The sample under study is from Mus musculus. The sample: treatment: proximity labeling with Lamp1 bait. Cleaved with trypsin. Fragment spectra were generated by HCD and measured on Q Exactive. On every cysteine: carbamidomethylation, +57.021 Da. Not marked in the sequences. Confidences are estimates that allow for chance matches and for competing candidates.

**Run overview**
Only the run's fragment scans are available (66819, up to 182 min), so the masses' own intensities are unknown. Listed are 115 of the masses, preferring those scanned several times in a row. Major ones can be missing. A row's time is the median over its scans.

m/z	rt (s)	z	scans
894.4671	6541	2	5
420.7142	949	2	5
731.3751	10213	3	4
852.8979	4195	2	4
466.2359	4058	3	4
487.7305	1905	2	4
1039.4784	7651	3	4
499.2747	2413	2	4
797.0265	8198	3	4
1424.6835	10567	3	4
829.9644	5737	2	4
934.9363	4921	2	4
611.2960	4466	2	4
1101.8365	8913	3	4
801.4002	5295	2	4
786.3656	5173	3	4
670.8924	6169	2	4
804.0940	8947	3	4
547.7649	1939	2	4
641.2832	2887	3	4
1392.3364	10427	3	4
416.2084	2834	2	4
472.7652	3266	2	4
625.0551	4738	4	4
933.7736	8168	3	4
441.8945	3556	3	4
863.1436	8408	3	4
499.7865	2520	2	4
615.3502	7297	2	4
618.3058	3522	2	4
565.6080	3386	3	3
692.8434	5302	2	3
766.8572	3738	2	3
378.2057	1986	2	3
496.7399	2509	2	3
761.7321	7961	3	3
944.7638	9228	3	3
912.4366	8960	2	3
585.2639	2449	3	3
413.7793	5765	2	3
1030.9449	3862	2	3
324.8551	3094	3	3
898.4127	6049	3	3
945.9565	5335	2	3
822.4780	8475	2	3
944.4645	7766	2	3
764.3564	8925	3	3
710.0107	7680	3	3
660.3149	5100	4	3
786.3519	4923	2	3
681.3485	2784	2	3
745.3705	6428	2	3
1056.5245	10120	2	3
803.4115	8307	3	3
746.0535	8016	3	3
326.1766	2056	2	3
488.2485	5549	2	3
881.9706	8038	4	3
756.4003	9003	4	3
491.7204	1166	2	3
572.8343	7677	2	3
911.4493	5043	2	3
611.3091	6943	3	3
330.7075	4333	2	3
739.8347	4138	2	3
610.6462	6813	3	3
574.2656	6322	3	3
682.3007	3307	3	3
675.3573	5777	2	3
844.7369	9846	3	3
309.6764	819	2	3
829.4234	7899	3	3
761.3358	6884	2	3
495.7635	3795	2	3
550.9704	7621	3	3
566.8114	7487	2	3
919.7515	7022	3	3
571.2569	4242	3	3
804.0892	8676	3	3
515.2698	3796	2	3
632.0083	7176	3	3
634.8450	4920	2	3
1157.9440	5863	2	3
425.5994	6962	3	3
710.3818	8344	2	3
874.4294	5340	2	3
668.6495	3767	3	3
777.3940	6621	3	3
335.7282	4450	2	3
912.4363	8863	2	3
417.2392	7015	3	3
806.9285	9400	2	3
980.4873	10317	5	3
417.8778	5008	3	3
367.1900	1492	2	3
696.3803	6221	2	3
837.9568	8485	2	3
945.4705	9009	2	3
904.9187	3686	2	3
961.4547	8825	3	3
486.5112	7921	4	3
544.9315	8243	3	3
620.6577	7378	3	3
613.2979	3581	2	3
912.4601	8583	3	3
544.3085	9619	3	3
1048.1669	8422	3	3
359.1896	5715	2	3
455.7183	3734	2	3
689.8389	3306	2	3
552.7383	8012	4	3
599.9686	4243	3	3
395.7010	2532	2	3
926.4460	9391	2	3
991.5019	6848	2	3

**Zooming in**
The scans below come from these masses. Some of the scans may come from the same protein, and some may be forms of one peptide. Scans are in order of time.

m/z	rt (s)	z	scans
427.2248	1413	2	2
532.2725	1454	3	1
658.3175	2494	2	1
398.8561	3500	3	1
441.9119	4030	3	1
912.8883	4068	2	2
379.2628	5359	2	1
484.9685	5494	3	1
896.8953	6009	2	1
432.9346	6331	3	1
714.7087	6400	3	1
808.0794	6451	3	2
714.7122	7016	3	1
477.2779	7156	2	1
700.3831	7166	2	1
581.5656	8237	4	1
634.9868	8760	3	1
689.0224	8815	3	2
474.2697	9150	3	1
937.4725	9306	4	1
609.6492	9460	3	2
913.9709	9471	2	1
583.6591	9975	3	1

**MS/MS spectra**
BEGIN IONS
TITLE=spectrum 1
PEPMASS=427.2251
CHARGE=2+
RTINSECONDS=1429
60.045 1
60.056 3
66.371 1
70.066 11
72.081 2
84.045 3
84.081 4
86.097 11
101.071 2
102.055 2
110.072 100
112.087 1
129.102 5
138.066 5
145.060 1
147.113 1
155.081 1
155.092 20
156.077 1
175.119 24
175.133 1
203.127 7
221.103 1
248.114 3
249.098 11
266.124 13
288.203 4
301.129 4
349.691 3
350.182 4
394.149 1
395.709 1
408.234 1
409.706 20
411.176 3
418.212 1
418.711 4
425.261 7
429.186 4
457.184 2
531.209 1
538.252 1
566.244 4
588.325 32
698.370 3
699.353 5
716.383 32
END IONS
Putative peptide: none found

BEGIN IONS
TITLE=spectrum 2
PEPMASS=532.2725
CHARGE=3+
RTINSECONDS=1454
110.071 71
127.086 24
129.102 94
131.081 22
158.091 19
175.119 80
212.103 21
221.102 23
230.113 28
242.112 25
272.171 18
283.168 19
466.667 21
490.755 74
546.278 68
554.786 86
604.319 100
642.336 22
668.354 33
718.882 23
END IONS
Putative peptide: GTTQVQGGTAEHRPR - 99%
Peak annotations: 110.071 Imm-H; 131.081 a2; 158.091 y1-NH3; 175.119 y1; 212.103 internal-TQ-H2O; 230.113 internal-TQ; 242.112 b3-H2O; 272.171 y2; 283.168 y4 2+; 490.755 y9 2+; 546.278 y10-NH3 2+; 554.786 y10 2+; 604.319 y11 2+; 668.354 y12 2+; 718.882 y13 2+

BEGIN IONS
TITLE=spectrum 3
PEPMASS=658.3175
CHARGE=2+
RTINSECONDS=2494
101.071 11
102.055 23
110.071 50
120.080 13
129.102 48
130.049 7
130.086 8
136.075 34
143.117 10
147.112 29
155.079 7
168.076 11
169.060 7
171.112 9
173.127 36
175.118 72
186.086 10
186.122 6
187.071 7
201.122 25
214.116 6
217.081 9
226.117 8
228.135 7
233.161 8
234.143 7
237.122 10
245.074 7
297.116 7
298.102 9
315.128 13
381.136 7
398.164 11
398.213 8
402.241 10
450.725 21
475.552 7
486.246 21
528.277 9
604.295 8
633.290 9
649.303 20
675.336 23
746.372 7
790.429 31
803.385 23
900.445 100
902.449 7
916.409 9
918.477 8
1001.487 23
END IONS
Putative peptide: QGETPGAASDLNR - 99%
Peak annotations: 101.071 a1; 102.055 Imm-E; 155.079 internal-PG; 168.076 b2-H2O; 169.060 b2-NH3; 175.118 y1; 186.086 b2; 187.071 internal-GE; 226.117 internal-PGA; 297.116 b3-H2O; 298.102 b3-NH3; 315.128 b3; 398.164 b4-H2O; 402.241 y3; 450.725 y9 2+; 604.295 y5; 649.303 precursor-H2O 2+; 675.336 y6; 746.372 y7; 803.385 y8; 900.445 y9; 1001.487 y10

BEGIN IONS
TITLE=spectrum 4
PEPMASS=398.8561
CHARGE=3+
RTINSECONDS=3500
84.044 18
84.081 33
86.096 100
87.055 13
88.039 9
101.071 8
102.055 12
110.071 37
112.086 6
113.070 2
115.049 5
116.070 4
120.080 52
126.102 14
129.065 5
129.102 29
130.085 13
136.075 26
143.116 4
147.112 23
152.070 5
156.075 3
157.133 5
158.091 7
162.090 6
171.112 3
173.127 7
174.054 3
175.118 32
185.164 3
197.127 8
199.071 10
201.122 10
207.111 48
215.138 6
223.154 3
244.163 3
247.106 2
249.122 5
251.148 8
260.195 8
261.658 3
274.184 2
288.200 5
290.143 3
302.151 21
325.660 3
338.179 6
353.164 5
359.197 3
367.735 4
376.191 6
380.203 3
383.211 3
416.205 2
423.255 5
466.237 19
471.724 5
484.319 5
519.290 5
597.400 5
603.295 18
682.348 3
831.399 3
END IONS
Putative peptide: SFEDIHQYR - 99%
Peak annotations: 84.044 Imm-E-H2O; 86.096 Imm-L/I; 88.039 Imm-D; 101.071 Imm-Q; 102.055 Imm-E; 110.071 Imm-H; 112.086 Imm-R-NH3; 120.080 Imm-F; 136.075 Imm-Y; 158.091 y1-NH3; 175.118 y1; 207.111 a2; 223.154 internal-IH-CO; 251.148 internal-IH; 302.151 y4 2+; 338.179 y2; 416.205 y6 2+; 466.237 y3; 471.724 y7-H2O 2+; 603.295 y4; 831.399 y6

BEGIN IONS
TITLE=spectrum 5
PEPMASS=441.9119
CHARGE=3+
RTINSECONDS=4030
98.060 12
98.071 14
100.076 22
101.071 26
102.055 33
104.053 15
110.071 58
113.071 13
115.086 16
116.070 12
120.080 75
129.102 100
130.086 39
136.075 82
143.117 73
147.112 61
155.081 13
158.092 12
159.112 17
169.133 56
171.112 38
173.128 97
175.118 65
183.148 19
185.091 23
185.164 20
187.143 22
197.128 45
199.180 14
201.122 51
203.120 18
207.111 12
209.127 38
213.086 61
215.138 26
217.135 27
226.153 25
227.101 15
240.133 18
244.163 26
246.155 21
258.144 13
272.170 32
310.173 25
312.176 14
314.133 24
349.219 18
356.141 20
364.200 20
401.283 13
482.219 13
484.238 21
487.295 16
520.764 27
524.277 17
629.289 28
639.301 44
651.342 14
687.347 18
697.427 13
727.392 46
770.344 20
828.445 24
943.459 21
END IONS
Putative peptide: GLIPDTPEEKPK - 99%
Peak annotations: 102.055 Imm-E; 129.102 y1-H2O; 130.086 y1-NH3; 143.117 a2; 147.112 y1; 171.112 b2; 226.153 y2-H2O; 244.163 y2; 364.200 y6 2+; 520.764 y9 2+; 727.392 y6; 828.445 y7; 943.459 y8

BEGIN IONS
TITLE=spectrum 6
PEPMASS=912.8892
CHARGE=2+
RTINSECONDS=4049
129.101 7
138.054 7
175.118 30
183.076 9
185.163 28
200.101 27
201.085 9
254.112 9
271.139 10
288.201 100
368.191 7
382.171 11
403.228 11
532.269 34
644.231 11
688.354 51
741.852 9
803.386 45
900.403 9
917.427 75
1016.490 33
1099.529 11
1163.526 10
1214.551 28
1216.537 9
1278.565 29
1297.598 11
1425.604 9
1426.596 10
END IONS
Putative peptide: EAAQM[Oxidation]DM[Oxidation]VNDGVEDLR - 99%
Peak annotations: 175.118 y1; 183.076 b2-H2O; 200.101 internal-AQ; 201.085 b2; 254.112 b3-H2O; 271.139 internal-AAQ; 288.201 y2; 382.171 b4-H2O; 403.228 y3; 532.269 y4; 644.231 b6-H2O; 688.354 y6; 803.386 y7; 900.403 y8-NH3; 917.427 y8; 1016.490 y9; 1099.529 y10-CH4SO; 1163.526 y10; 1214.551 y11-CH4SO; 1278.565 y11; 1425.604 y12; 1426.596 y12 iso1

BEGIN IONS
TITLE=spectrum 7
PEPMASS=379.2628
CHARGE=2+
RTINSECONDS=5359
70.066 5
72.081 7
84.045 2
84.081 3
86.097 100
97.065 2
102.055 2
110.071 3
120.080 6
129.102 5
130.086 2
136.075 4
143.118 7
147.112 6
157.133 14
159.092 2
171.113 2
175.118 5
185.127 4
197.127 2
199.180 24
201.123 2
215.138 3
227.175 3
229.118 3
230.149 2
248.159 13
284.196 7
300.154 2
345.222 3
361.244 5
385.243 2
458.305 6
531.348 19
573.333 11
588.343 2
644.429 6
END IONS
Putative peptide: LLGIITK - 95%
Peak annotations: 84.081 Imm-K-NH3; 86.097 Imm-L/I; 129.102 y1-H2O; 130.086 y1-NH3; 143.118 internal-LG-CO; 147.112 y1; 171.113 internal-LG; 197.127 internal-IT-H2O; 199.180 a2; 215.138 internal-IT; 227.175 b2; 230.149 y2-H2O; 248.159 y2; 284.196 b3; 361.244 y3; 385.243 internal-GIIT; 531.348 y5; 644.429 y6

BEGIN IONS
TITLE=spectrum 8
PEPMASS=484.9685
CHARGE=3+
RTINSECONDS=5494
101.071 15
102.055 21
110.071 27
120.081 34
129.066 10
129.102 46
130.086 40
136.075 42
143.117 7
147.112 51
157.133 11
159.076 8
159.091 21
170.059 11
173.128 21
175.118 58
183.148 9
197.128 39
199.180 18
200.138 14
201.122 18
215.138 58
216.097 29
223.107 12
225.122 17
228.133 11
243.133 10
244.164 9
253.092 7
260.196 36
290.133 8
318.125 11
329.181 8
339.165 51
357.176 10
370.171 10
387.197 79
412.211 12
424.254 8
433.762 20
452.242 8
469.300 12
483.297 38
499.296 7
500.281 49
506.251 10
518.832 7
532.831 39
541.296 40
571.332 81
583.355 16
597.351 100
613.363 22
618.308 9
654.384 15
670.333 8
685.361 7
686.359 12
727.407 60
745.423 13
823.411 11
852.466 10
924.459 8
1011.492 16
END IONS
Putative peptide: RRPILETVVEIK - 90%
Peak annotations: 102.055 Imm-E; 129.102 y1-H2O; 130.086 y1-NH3; 147.112 y1; 260.196 y2; 433.762 b7 2+; 483.297 b8 2+; 532.831 b9 2+; 597.351 b10 2+
Apparently also in the isolation window: EINLLPDR (2+), giving 175.118 y1; 243.133 b2; 357.176 b3; 387.197 y3; 500.281 y4; 613.363 y5; 727.407 y6

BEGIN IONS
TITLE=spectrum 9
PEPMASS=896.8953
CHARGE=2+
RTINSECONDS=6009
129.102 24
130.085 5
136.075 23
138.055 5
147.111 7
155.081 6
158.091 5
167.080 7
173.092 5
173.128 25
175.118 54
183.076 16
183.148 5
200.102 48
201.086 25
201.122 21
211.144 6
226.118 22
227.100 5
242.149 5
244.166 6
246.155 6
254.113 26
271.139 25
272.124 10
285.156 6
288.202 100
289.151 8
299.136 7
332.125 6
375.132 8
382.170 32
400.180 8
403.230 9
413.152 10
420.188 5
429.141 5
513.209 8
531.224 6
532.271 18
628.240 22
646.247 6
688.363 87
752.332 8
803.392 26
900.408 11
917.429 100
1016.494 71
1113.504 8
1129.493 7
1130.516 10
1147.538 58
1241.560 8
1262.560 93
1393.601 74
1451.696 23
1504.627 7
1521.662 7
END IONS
Compared with scan 6, the neutral mass is about 31.99 Da lighter. Shared peaks include that scan's y1, y2, y3, y4, y6, y7, y8 and y9. Moved by the same mass: scan 6's y12 to 1393.601.
Putative peptide: EAAQMDMVNDGVEDLR - 99%
Peak annotations: 158.091 y1-NH3; 173.092 a2; 175.118 y1; 183.076 b2-H2O; 200.102 internal-AQ; 201.086 b2; 254.113 b3-H2O; 271.139 internal-AAQ; 272.124 b3; 288.202 y2; 375.132 internal-QMD; 382.170 b4-H2O; 400.180 b4; 403.230 y3; 513.209 b5-H2O; 531.224 b5; 532.271 y4; 628.240 b6-H2O; 646.247 b6; 688.363 y6; 752.332 y13-H2O 2+; 803.392 y7; 900.408 y8-NH3; 917.429 y8; 1016.494 y9; 1130.516 y10-NH3; 1147.538 y10; 1262.560 y11; 1393.601 y12; 1504.627 y13-NH3; 1521.662 y13

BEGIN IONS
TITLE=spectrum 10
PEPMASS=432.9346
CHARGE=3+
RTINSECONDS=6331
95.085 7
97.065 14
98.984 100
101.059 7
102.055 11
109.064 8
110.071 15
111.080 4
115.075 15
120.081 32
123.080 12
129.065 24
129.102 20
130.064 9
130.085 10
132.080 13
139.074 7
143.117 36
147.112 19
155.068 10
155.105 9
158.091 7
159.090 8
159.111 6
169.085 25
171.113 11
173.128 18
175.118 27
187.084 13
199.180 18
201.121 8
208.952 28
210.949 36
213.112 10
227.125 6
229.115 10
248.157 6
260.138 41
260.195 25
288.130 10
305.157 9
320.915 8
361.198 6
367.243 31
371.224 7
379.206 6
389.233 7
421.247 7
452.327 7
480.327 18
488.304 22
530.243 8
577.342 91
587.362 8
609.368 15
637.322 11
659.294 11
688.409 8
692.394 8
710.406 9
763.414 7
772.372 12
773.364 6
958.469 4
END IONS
Putative peptide: RPILETVVEIK - 99%
Peak annotations: 102.055 Imm-E; 129.102 y1-H2O; 130.085 y1-NH3; 147.112 y1; 175.118 b3-H2O 2+; 260.195 y2; 367.243 b3; 371.224 y3-H2O; 389.233 y3; 480.327 b4; 488.304 y4; 609.368 b5

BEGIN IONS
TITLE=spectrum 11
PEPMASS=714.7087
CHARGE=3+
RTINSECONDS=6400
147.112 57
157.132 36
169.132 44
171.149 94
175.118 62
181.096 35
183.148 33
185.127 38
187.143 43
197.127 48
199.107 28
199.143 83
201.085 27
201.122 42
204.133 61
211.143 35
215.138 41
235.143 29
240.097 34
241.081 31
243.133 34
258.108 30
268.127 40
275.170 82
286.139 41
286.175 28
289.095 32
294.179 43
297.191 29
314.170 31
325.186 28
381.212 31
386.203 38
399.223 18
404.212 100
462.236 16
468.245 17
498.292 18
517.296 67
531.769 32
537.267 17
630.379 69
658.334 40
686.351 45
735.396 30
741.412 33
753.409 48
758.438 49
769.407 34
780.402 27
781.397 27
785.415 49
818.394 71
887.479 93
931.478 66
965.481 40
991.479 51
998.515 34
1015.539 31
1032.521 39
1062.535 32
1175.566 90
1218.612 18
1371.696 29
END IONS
Putative peptide: VVSPTISSPVCQEQLIEAGK - 99%
Peak annotations: 147.112 y1; 169.132 internal-PV-CO; 171.149 a2; 181.096 internal-PT-H2O; 187.143 internal-TI-CO; 197.127 internal-PV; 199.107 internal-PT; 199.143 b2; 201.085 internal-EA; 201.122 internal-IS; 204.133 y2; 215.138 internal-TI; 240.097 internal-QE-H2O; 243.133 internal-IE; 258.108 internal-QE; 268.127 internal-SPT-H2O; 275.170 y3; 286.139 internal-SPT; 286.175 b3; 289.095 internal-CQ; 314.170 internal-IEA; 386.203 y4-H2O; 399.223 internal-SPTI; 404.212 y4; 517.296 y5; 630.379 y6; 686.351 y12 2+; 741.412 y7-NH3; 753.409 b8-H2O; 758.438 y7; 887.479 y8; 998.515 y9-NH3; 1015.539 y9; 1175.566 y10; 1371.696 y12

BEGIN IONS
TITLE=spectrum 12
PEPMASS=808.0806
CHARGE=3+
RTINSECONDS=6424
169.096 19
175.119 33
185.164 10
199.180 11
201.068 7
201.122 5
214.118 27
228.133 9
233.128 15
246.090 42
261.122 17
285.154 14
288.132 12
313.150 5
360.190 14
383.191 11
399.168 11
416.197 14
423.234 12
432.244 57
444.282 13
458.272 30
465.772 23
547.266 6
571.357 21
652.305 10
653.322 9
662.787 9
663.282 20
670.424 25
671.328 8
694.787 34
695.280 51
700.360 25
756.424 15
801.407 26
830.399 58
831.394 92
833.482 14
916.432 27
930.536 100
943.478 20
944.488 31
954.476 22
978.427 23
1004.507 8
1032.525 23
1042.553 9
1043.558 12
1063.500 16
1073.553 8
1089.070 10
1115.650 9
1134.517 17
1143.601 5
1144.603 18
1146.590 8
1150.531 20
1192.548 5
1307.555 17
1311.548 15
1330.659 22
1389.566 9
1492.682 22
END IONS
Putative peptide: MNLGVGAYRDDN[Deamidated]GKPYVLPSVR - 98%
Peak annotations: 175.119 y1; 214.118 internal-GVG; 228.133 internal-VGA; 246.090 b2; 285.154 internal-NLG; 360.190 internal-PYV; 399.168 b4-NH3; 416.197 b4; 458.272 y4; 465.772 y8 2+; 571.357 y5; 670.424 y6; 833.482 y7; 930.536 y8; 944.488 b9-H2O; 954.476 y17 2+; 1032.525 y19 2+; 1089.070 y20 2+; 1115.650 y10; 1192.548 b11; 1307.555 b12; 1492.682 b14

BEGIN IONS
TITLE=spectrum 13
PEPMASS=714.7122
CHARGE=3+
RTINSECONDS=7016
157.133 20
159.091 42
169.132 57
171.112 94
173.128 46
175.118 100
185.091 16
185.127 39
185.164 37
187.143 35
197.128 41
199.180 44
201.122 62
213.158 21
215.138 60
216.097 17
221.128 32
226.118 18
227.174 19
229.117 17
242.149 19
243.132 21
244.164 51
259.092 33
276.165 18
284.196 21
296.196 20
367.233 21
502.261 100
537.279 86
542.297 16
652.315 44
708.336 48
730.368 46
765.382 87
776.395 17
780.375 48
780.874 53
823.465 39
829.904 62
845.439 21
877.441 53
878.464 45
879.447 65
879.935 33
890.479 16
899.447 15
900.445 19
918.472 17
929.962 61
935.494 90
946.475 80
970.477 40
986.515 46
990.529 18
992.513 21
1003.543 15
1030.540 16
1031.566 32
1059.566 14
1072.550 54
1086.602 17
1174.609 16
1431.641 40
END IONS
Putative peptide: AVLTVVKDEDHGILDQFSR - 99%
Peak annotations: 171.112 b2; 175.118 y1; 284.196 b3; 367.233 b4-H2O; 537.279 y4; 652.315 y5; 765.382 y6; 780.375 y13 2+; 780.874 y13 2+ iso1; 829.904 y14 2+; 878.464 y7; 879.447 y15 2+; 918.472 y8-NH3; 929.962 y16 2+; 935.494 y8; 986.515 y17 2+; 1072.550 y9; 1431.641 y12

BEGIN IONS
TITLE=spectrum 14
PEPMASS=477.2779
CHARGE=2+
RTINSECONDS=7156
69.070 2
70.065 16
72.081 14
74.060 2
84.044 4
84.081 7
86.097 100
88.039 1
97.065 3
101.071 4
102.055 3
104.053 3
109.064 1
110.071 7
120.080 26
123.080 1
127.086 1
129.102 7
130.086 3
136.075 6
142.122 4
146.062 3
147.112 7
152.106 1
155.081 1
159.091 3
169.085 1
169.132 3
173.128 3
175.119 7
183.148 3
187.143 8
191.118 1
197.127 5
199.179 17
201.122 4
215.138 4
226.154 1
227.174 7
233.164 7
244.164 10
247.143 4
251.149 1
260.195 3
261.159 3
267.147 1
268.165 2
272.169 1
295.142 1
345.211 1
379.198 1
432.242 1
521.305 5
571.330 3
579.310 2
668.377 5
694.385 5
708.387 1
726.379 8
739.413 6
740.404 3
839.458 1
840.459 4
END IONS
Putative peptide: LTAFGGFLK - 99%
Peak annotations: 74.060 Imm-T; 84.081 Imm-K-NH3; 86.097 Imm-L/I; 120.080 Imm-F; 129.102 y1-H2O; 130.086 y1-NH3; 147.112 y1; 187.143 a2; 197.127 b2-H2O; 215.138 b2; 260.195 y2; 261.159 y5 2+; 268.165 b3-H2O; 521.305 y5; 668.377 y6; 739.413 y7; 840.459 y8

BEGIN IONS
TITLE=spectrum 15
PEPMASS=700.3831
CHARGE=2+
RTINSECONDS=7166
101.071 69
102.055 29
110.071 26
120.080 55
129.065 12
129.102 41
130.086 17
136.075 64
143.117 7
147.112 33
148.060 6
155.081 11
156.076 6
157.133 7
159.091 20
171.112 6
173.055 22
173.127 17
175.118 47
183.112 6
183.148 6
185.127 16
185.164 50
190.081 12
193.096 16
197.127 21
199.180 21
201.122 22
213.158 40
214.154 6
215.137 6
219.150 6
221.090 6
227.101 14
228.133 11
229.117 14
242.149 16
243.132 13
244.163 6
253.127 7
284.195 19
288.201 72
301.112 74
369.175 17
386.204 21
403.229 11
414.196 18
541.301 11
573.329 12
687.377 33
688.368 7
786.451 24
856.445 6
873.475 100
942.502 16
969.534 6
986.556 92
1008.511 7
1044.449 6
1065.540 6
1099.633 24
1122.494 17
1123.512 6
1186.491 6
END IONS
Putative peptide: GDQILSVNGIDLR - 99%
Peak annotations: 101.071 Imm-Q; 173.055 b2; 175.118 y1; 288.201 y2; 301.112 b3; 386.204 y3-NH3; 403.229 y3; 414.196 b4; 573.329 y5; 687.377 y6; 856.445 y8-NH3; 873.475 y8; 969.534 y9-NH3; 986.556 y9; 1099.633 y10

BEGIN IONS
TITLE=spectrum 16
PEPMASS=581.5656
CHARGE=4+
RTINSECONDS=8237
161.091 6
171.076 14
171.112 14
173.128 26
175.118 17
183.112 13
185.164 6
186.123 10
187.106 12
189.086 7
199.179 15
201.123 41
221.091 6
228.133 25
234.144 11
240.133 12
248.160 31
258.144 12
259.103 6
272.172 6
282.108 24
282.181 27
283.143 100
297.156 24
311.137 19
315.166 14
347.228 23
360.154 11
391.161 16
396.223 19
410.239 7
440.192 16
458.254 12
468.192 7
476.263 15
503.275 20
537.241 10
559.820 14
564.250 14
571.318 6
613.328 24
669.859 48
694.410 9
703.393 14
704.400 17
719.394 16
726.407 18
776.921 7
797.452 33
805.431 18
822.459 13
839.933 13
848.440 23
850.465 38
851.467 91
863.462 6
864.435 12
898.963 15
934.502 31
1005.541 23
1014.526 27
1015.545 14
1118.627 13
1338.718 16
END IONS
Putative peptide: ISVAGVTSGNVGYLAHAIHQ[Deamidated]VTK - 98%
Peak annotations: 161.091 internal-TS-CO; 171.076 internal-TS-H2O; 171.112 internal-VA; 173.128 a2; 183.112 b2-H2O; 187.106 internal-SV; 189.086 internal-TS; 201.123 b2; 221.091 internal-GY; 228.133 internal-VAG; 240.133 internal-SVA-H2O; 248.160 y2; 258.144 internal-SVA; 259.103 internal-SGN; 282.181 b3-H2O; 315.166 internal-SVAG; 347.228 y3; 410.239 b5-H2O; 458.254 y4-H2O; 503.275 y9 2+; 559.820 y10 2+; 613.328 y5; 669.859 y12 2+; 719.394 y13 2+; 726.407 y6; 797.452 y7; 839.933 y16-NH3 2+; 848.440 y16 2+; 898.963 y17 2+; 934.502 y8; 1005.541 y9; 1118.627 y10; 1338.718 y12

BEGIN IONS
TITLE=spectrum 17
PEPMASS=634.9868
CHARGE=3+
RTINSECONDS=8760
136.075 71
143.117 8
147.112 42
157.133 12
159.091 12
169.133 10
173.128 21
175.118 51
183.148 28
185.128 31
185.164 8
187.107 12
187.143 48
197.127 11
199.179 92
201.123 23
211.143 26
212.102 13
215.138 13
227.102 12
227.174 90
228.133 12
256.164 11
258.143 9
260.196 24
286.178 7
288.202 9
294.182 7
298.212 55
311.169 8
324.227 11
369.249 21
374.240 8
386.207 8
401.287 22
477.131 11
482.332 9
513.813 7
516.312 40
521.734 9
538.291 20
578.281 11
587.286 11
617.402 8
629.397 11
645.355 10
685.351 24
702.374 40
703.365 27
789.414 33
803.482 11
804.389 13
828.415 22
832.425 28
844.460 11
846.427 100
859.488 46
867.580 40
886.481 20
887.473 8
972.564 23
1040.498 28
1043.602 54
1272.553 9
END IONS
Putative peptide: LLAALMDDDVGSGEDLLR - 99%
Peak annotations: 157.133 internal-LA-CO; 175.118 y1; 185.128 internal-LA; 199.179 a2; 227.174 b2; 256.164 internal-LAA; 288.202 y2; 298.212 b3; 369.249 b4; 386.207 y7-H2O 2+; 401.287 y3; 477.131 internal-MDDD; 482.332 b5; 516.312 y4; 645.355 y5; 685.351 y6-NH3; 702.374 y6; 789.414 y7; 828.415 y8-H2O; 846.427 y8; 1272.553 y12-H2O

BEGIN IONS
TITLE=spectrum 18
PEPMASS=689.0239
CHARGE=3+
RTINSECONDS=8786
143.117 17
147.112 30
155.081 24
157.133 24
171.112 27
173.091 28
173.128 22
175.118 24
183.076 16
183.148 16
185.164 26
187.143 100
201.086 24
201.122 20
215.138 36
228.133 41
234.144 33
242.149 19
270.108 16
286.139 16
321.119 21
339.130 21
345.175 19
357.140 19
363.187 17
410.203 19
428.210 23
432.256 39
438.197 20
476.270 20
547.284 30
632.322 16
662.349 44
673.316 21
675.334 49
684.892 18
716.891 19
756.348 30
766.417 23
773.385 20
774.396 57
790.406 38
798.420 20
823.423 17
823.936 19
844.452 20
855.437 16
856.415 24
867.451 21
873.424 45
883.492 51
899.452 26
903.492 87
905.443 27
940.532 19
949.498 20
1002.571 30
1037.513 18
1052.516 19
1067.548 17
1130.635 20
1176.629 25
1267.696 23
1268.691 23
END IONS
Putative peptide: LGPSDYFGEIALLM[Oxidation]NRPR - 90%
Peak annotations: 143.117 a2; 171.112 b2; 175.118 y1; 345.175 y5 2+; 632.322 y16 3+; 684.892 y12-CH4SO 2+; 716.891 y12 2+; 766.417 y13-CH4SO 2+; 798.420 y13 2+; 867.451 y15-CH4SO 2+; 899.452 y15 2+; 1267.696 y11-H2O; 1268.691 y11-NH3

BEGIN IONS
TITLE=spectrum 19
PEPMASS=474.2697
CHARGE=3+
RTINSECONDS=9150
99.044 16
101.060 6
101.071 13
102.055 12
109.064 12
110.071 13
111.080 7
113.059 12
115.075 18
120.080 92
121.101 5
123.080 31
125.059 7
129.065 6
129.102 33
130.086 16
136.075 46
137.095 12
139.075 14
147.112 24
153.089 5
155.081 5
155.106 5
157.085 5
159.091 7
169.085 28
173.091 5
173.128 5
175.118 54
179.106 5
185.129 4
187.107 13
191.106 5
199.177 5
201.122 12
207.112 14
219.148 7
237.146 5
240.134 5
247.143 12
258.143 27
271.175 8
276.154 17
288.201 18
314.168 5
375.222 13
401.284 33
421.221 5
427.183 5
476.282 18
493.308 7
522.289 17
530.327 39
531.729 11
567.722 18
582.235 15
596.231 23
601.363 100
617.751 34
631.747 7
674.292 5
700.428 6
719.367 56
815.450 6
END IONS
Putative peptide: KFSLQDVAELLR selected as M+2 - 90%
Peak annotations: 101.071 Imm-Q; 102.055 Imm-E; 120.080 Imm-F; 175.118 y1; 271.175 y2-NH3; 288.201 y2; 314.168 internal-AEL; 401.284 y3; 476.282 b4; 530.327 y4; 601.363 y5; 700.428 y6; 719.367 b6; 815.450 y7

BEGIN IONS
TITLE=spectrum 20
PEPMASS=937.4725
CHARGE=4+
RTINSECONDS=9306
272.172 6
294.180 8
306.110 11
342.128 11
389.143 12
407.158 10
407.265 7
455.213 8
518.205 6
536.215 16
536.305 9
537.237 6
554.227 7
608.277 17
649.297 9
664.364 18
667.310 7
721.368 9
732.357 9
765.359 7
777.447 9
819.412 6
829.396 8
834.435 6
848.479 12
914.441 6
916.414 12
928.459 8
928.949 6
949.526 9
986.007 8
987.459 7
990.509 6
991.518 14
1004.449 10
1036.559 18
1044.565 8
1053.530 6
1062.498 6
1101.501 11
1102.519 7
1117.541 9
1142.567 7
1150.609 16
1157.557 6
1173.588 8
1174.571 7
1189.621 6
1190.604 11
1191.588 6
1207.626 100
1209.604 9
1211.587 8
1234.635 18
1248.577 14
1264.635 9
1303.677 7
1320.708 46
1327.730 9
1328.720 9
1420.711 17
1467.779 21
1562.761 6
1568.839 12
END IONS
Putative peptide: LQSQM[Oxidation]SGQQLVEQSNVVLSTLWESHVTQSQVEK selected as M+3 - 40%; alternatively anything else - 60%
Peak annotations: 819.412 y7; 986.007 y17 2+; 1004.449 b9; 1053.530 b10-CH4SO; 1117.541 b10; 1142.567 y10; 1191.588 y21-NH3 2+; 1264.635 y22 2+

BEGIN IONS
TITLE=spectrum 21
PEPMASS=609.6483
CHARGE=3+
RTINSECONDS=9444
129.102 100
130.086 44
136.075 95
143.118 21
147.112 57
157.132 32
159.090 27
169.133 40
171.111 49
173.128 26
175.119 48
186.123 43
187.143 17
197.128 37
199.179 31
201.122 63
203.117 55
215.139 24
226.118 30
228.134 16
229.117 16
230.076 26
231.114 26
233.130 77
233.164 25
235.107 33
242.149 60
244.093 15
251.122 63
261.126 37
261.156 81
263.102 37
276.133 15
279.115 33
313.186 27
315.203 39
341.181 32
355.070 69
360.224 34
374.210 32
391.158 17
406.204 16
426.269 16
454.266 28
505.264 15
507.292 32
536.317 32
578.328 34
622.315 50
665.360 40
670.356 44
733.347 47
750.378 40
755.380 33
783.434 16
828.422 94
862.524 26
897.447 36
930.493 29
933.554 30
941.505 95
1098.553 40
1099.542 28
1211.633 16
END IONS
Putative peptide: LPSGVFSLEFQDFVNK - 99%
Peak annotations: 129.102 y1-H2O; 130.086 y1-NH3; 147.112 y1; 261.156 y2; 341.181 internal-PSGV; 360.224 y3; 426.269 a5; 454.266 b5; 507.292 y4; 622.315 y5; 670.356 b7-H2O; 733.347 y6-NH3; 750.378 y6; 783.434 b8-H2O; 897.447 y7; 930.493 b9

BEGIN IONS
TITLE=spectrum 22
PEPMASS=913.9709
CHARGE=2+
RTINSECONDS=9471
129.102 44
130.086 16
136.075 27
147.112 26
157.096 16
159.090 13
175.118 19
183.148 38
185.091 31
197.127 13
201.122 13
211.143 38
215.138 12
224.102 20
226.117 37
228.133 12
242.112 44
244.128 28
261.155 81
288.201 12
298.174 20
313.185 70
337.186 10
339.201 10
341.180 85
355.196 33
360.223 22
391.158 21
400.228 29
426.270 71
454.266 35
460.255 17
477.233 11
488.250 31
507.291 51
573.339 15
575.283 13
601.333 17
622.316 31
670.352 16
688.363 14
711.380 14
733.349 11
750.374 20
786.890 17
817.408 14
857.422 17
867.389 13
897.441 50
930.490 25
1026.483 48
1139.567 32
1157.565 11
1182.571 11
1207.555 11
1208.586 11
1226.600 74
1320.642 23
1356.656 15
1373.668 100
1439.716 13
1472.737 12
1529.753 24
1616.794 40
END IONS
Same neutral mass as scan 21, at another charge and at about the same time. Recurring here: scan 21's b9, y1, y2, y3, y4, y5, y6 and y7.
Putative peptide: LPSGVFSLEFQDFVNK - 99%
Peak annotations: 129.102 y1-H2O; 130.086 y1-NH3; 147.112 y1; 157.096 internal-GV; 183.148 a2; 185.091 internal-PS; 201.122 internal-SL; 211.143 b2; 224.102 internal-PSG-H2O; 242.112 internal-PSG; 244.128 y2-NH3; 261.155 y2; 298.174 b3; 337.186 b4-H2O; 341.180 internal-PSGV; 355.196 b4; 360.223 y3; 391.158 internal-FQD; 426.270 a5; 454.266 b5; 477.233 internal-FSLE; 488.250 internal-PSGVF; 507.291 y4; 573.339 a6; 575.283 internal-PSGVFS; 601.333 b6; 622.316 y5; 670.352 b7-H2O; 688.363 b7; 733.349 y6-NH3; 750.374 y6; 857.422 y15 2+; 897.441 y7; 930.490 b9; 1026.483 y8; 1139.567 y9; 1208.586 y10-H2O; 1226.600 y10; 1320.642 b12; 1373.668 y11; 1472.737 y12; 1529.753 y13; 1616.794 y14

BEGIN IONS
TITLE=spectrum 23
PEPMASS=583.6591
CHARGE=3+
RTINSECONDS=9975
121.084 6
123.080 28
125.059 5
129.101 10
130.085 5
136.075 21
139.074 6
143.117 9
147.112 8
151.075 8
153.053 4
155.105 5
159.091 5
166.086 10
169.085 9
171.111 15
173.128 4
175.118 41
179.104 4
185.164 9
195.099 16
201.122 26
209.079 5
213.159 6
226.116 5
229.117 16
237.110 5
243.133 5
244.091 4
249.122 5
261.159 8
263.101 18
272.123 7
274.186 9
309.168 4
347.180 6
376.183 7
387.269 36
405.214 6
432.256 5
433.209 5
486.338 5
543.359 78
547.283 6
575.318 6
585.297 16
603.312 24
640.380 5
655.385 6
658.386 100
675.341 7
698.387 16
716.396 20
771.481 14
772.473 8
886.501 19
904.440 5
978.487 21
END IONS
Putative peptide: SPTFGLLFDIDGVLVR - 99%
Peak annotations: 143.117 internal-GL-CO; 171.111 internal-GL; 175.118 y1; 185.164 internal-VL-CO; 201.122 internal-DI-CO; 213.159 internal-VL; 229.117 internal-DI; 249.122 internal-TF; 261.159 internal-LF; 263.101 internal-FD; 272.123 internal-DGV; 274.186 y2; 376.183 internal-LFD; 387.269 y3; 405.214 a4; 433.209 b4; 486.338 y4; 543.359 y5; 575.318 a6; 585.297 b6-H2O; 603.312 b6; 640.380 y6-H2O; 658.386 y6; 698.387 b7-H2O; 716.396 b7; 886.501 y8; 978.487 b9

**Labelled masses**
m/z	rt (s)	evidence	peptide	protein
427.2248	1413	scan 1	unlabelled	-
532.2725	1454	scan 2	GTTQVQGGTAEHRPR	Tanc1
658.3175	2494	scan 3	QGETPGAASDLNR	Lama1
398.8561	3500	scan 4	SFEDIHQYR	Hras
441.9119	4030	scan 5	GLIPDTPEEKPK	Srr
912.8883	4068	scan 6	EAAQM[Oxidation]DM[Oxidation]VNDGVEDLR	Gstp1
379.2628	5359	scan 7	LLGIITK	Clcn3 (or a close relative)
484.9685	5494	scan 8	RRPILETVVEIK	Dlg2
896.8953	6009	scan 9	EAAQMDMVNDGVEDLR	Gstp1
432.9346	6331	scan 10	RPILETVVEIK	Dlg2
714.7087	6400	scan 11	VVSPTISSPVCQEQLIEAGK	Tln2
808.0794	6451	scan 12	MNLGVGAYRDDN[Deamidated]GKPYVLPSVR	Got2
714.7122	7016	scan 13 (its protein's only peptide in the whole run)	AVLTVVKDEDHGILDQFSR	Pakap (rests on one peptide)
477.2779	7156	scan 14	LTAFGGFLK	Lama1
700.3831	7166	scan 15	GDQILSVNGIDLR	Dlg2
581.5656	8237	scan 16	ISVAGVTSGNVGYLAHAIHQ[Deamidated]VTK	Got2
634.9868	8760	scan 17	LLAALMDDDVGSGEDLLR	Tln2
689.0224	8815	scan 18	LGPSDYFGEIALLM[Oxidation]NRPR	Prkar1a
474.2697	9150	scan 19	KFSLQDVAELLR selected as M+2	Sirt3
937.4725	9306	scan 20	LQSQM[Oxidation]SGQQLVEQSNVVLSTLWESHVTQSQVEK selected as M+3 (only a guess)	Coasy, if the peptide is right
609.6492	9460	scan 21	LPSGVFSLEFQDFVNK	Map2k1
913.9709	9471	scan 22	LPSGVFSLEFQDFVNK	Map2k1
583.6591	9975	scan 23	SPTFGLLFDIDGVLVR	Hdhd5

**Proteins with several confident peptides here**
- Scans 3 and 14: 2 peptides of Laminin subunit alpha-1 (Lama1, P19137). These scans cover residues 587-595 and 2423-2435 of its 3083 residues.
- Scans 8, 10 and 15: 3 peptides of Disks large homolog 2 (Dlg2, Q91XM9). These scans cover residues 184-195 and 464-476 of its 852 residues.
- Scans 11 and 17: 2 peptides of Talin-2 (Tln2, Q71LX4). These scans cover residues 597-614 and 726-745 of its 2375 residues.
- Scans 12 and 16: 2 peptides of Aspartate aminotransferase, mitochondrial (Got2, P05202). These scans cover residues 60-81 and 408-430 of its 430 residues.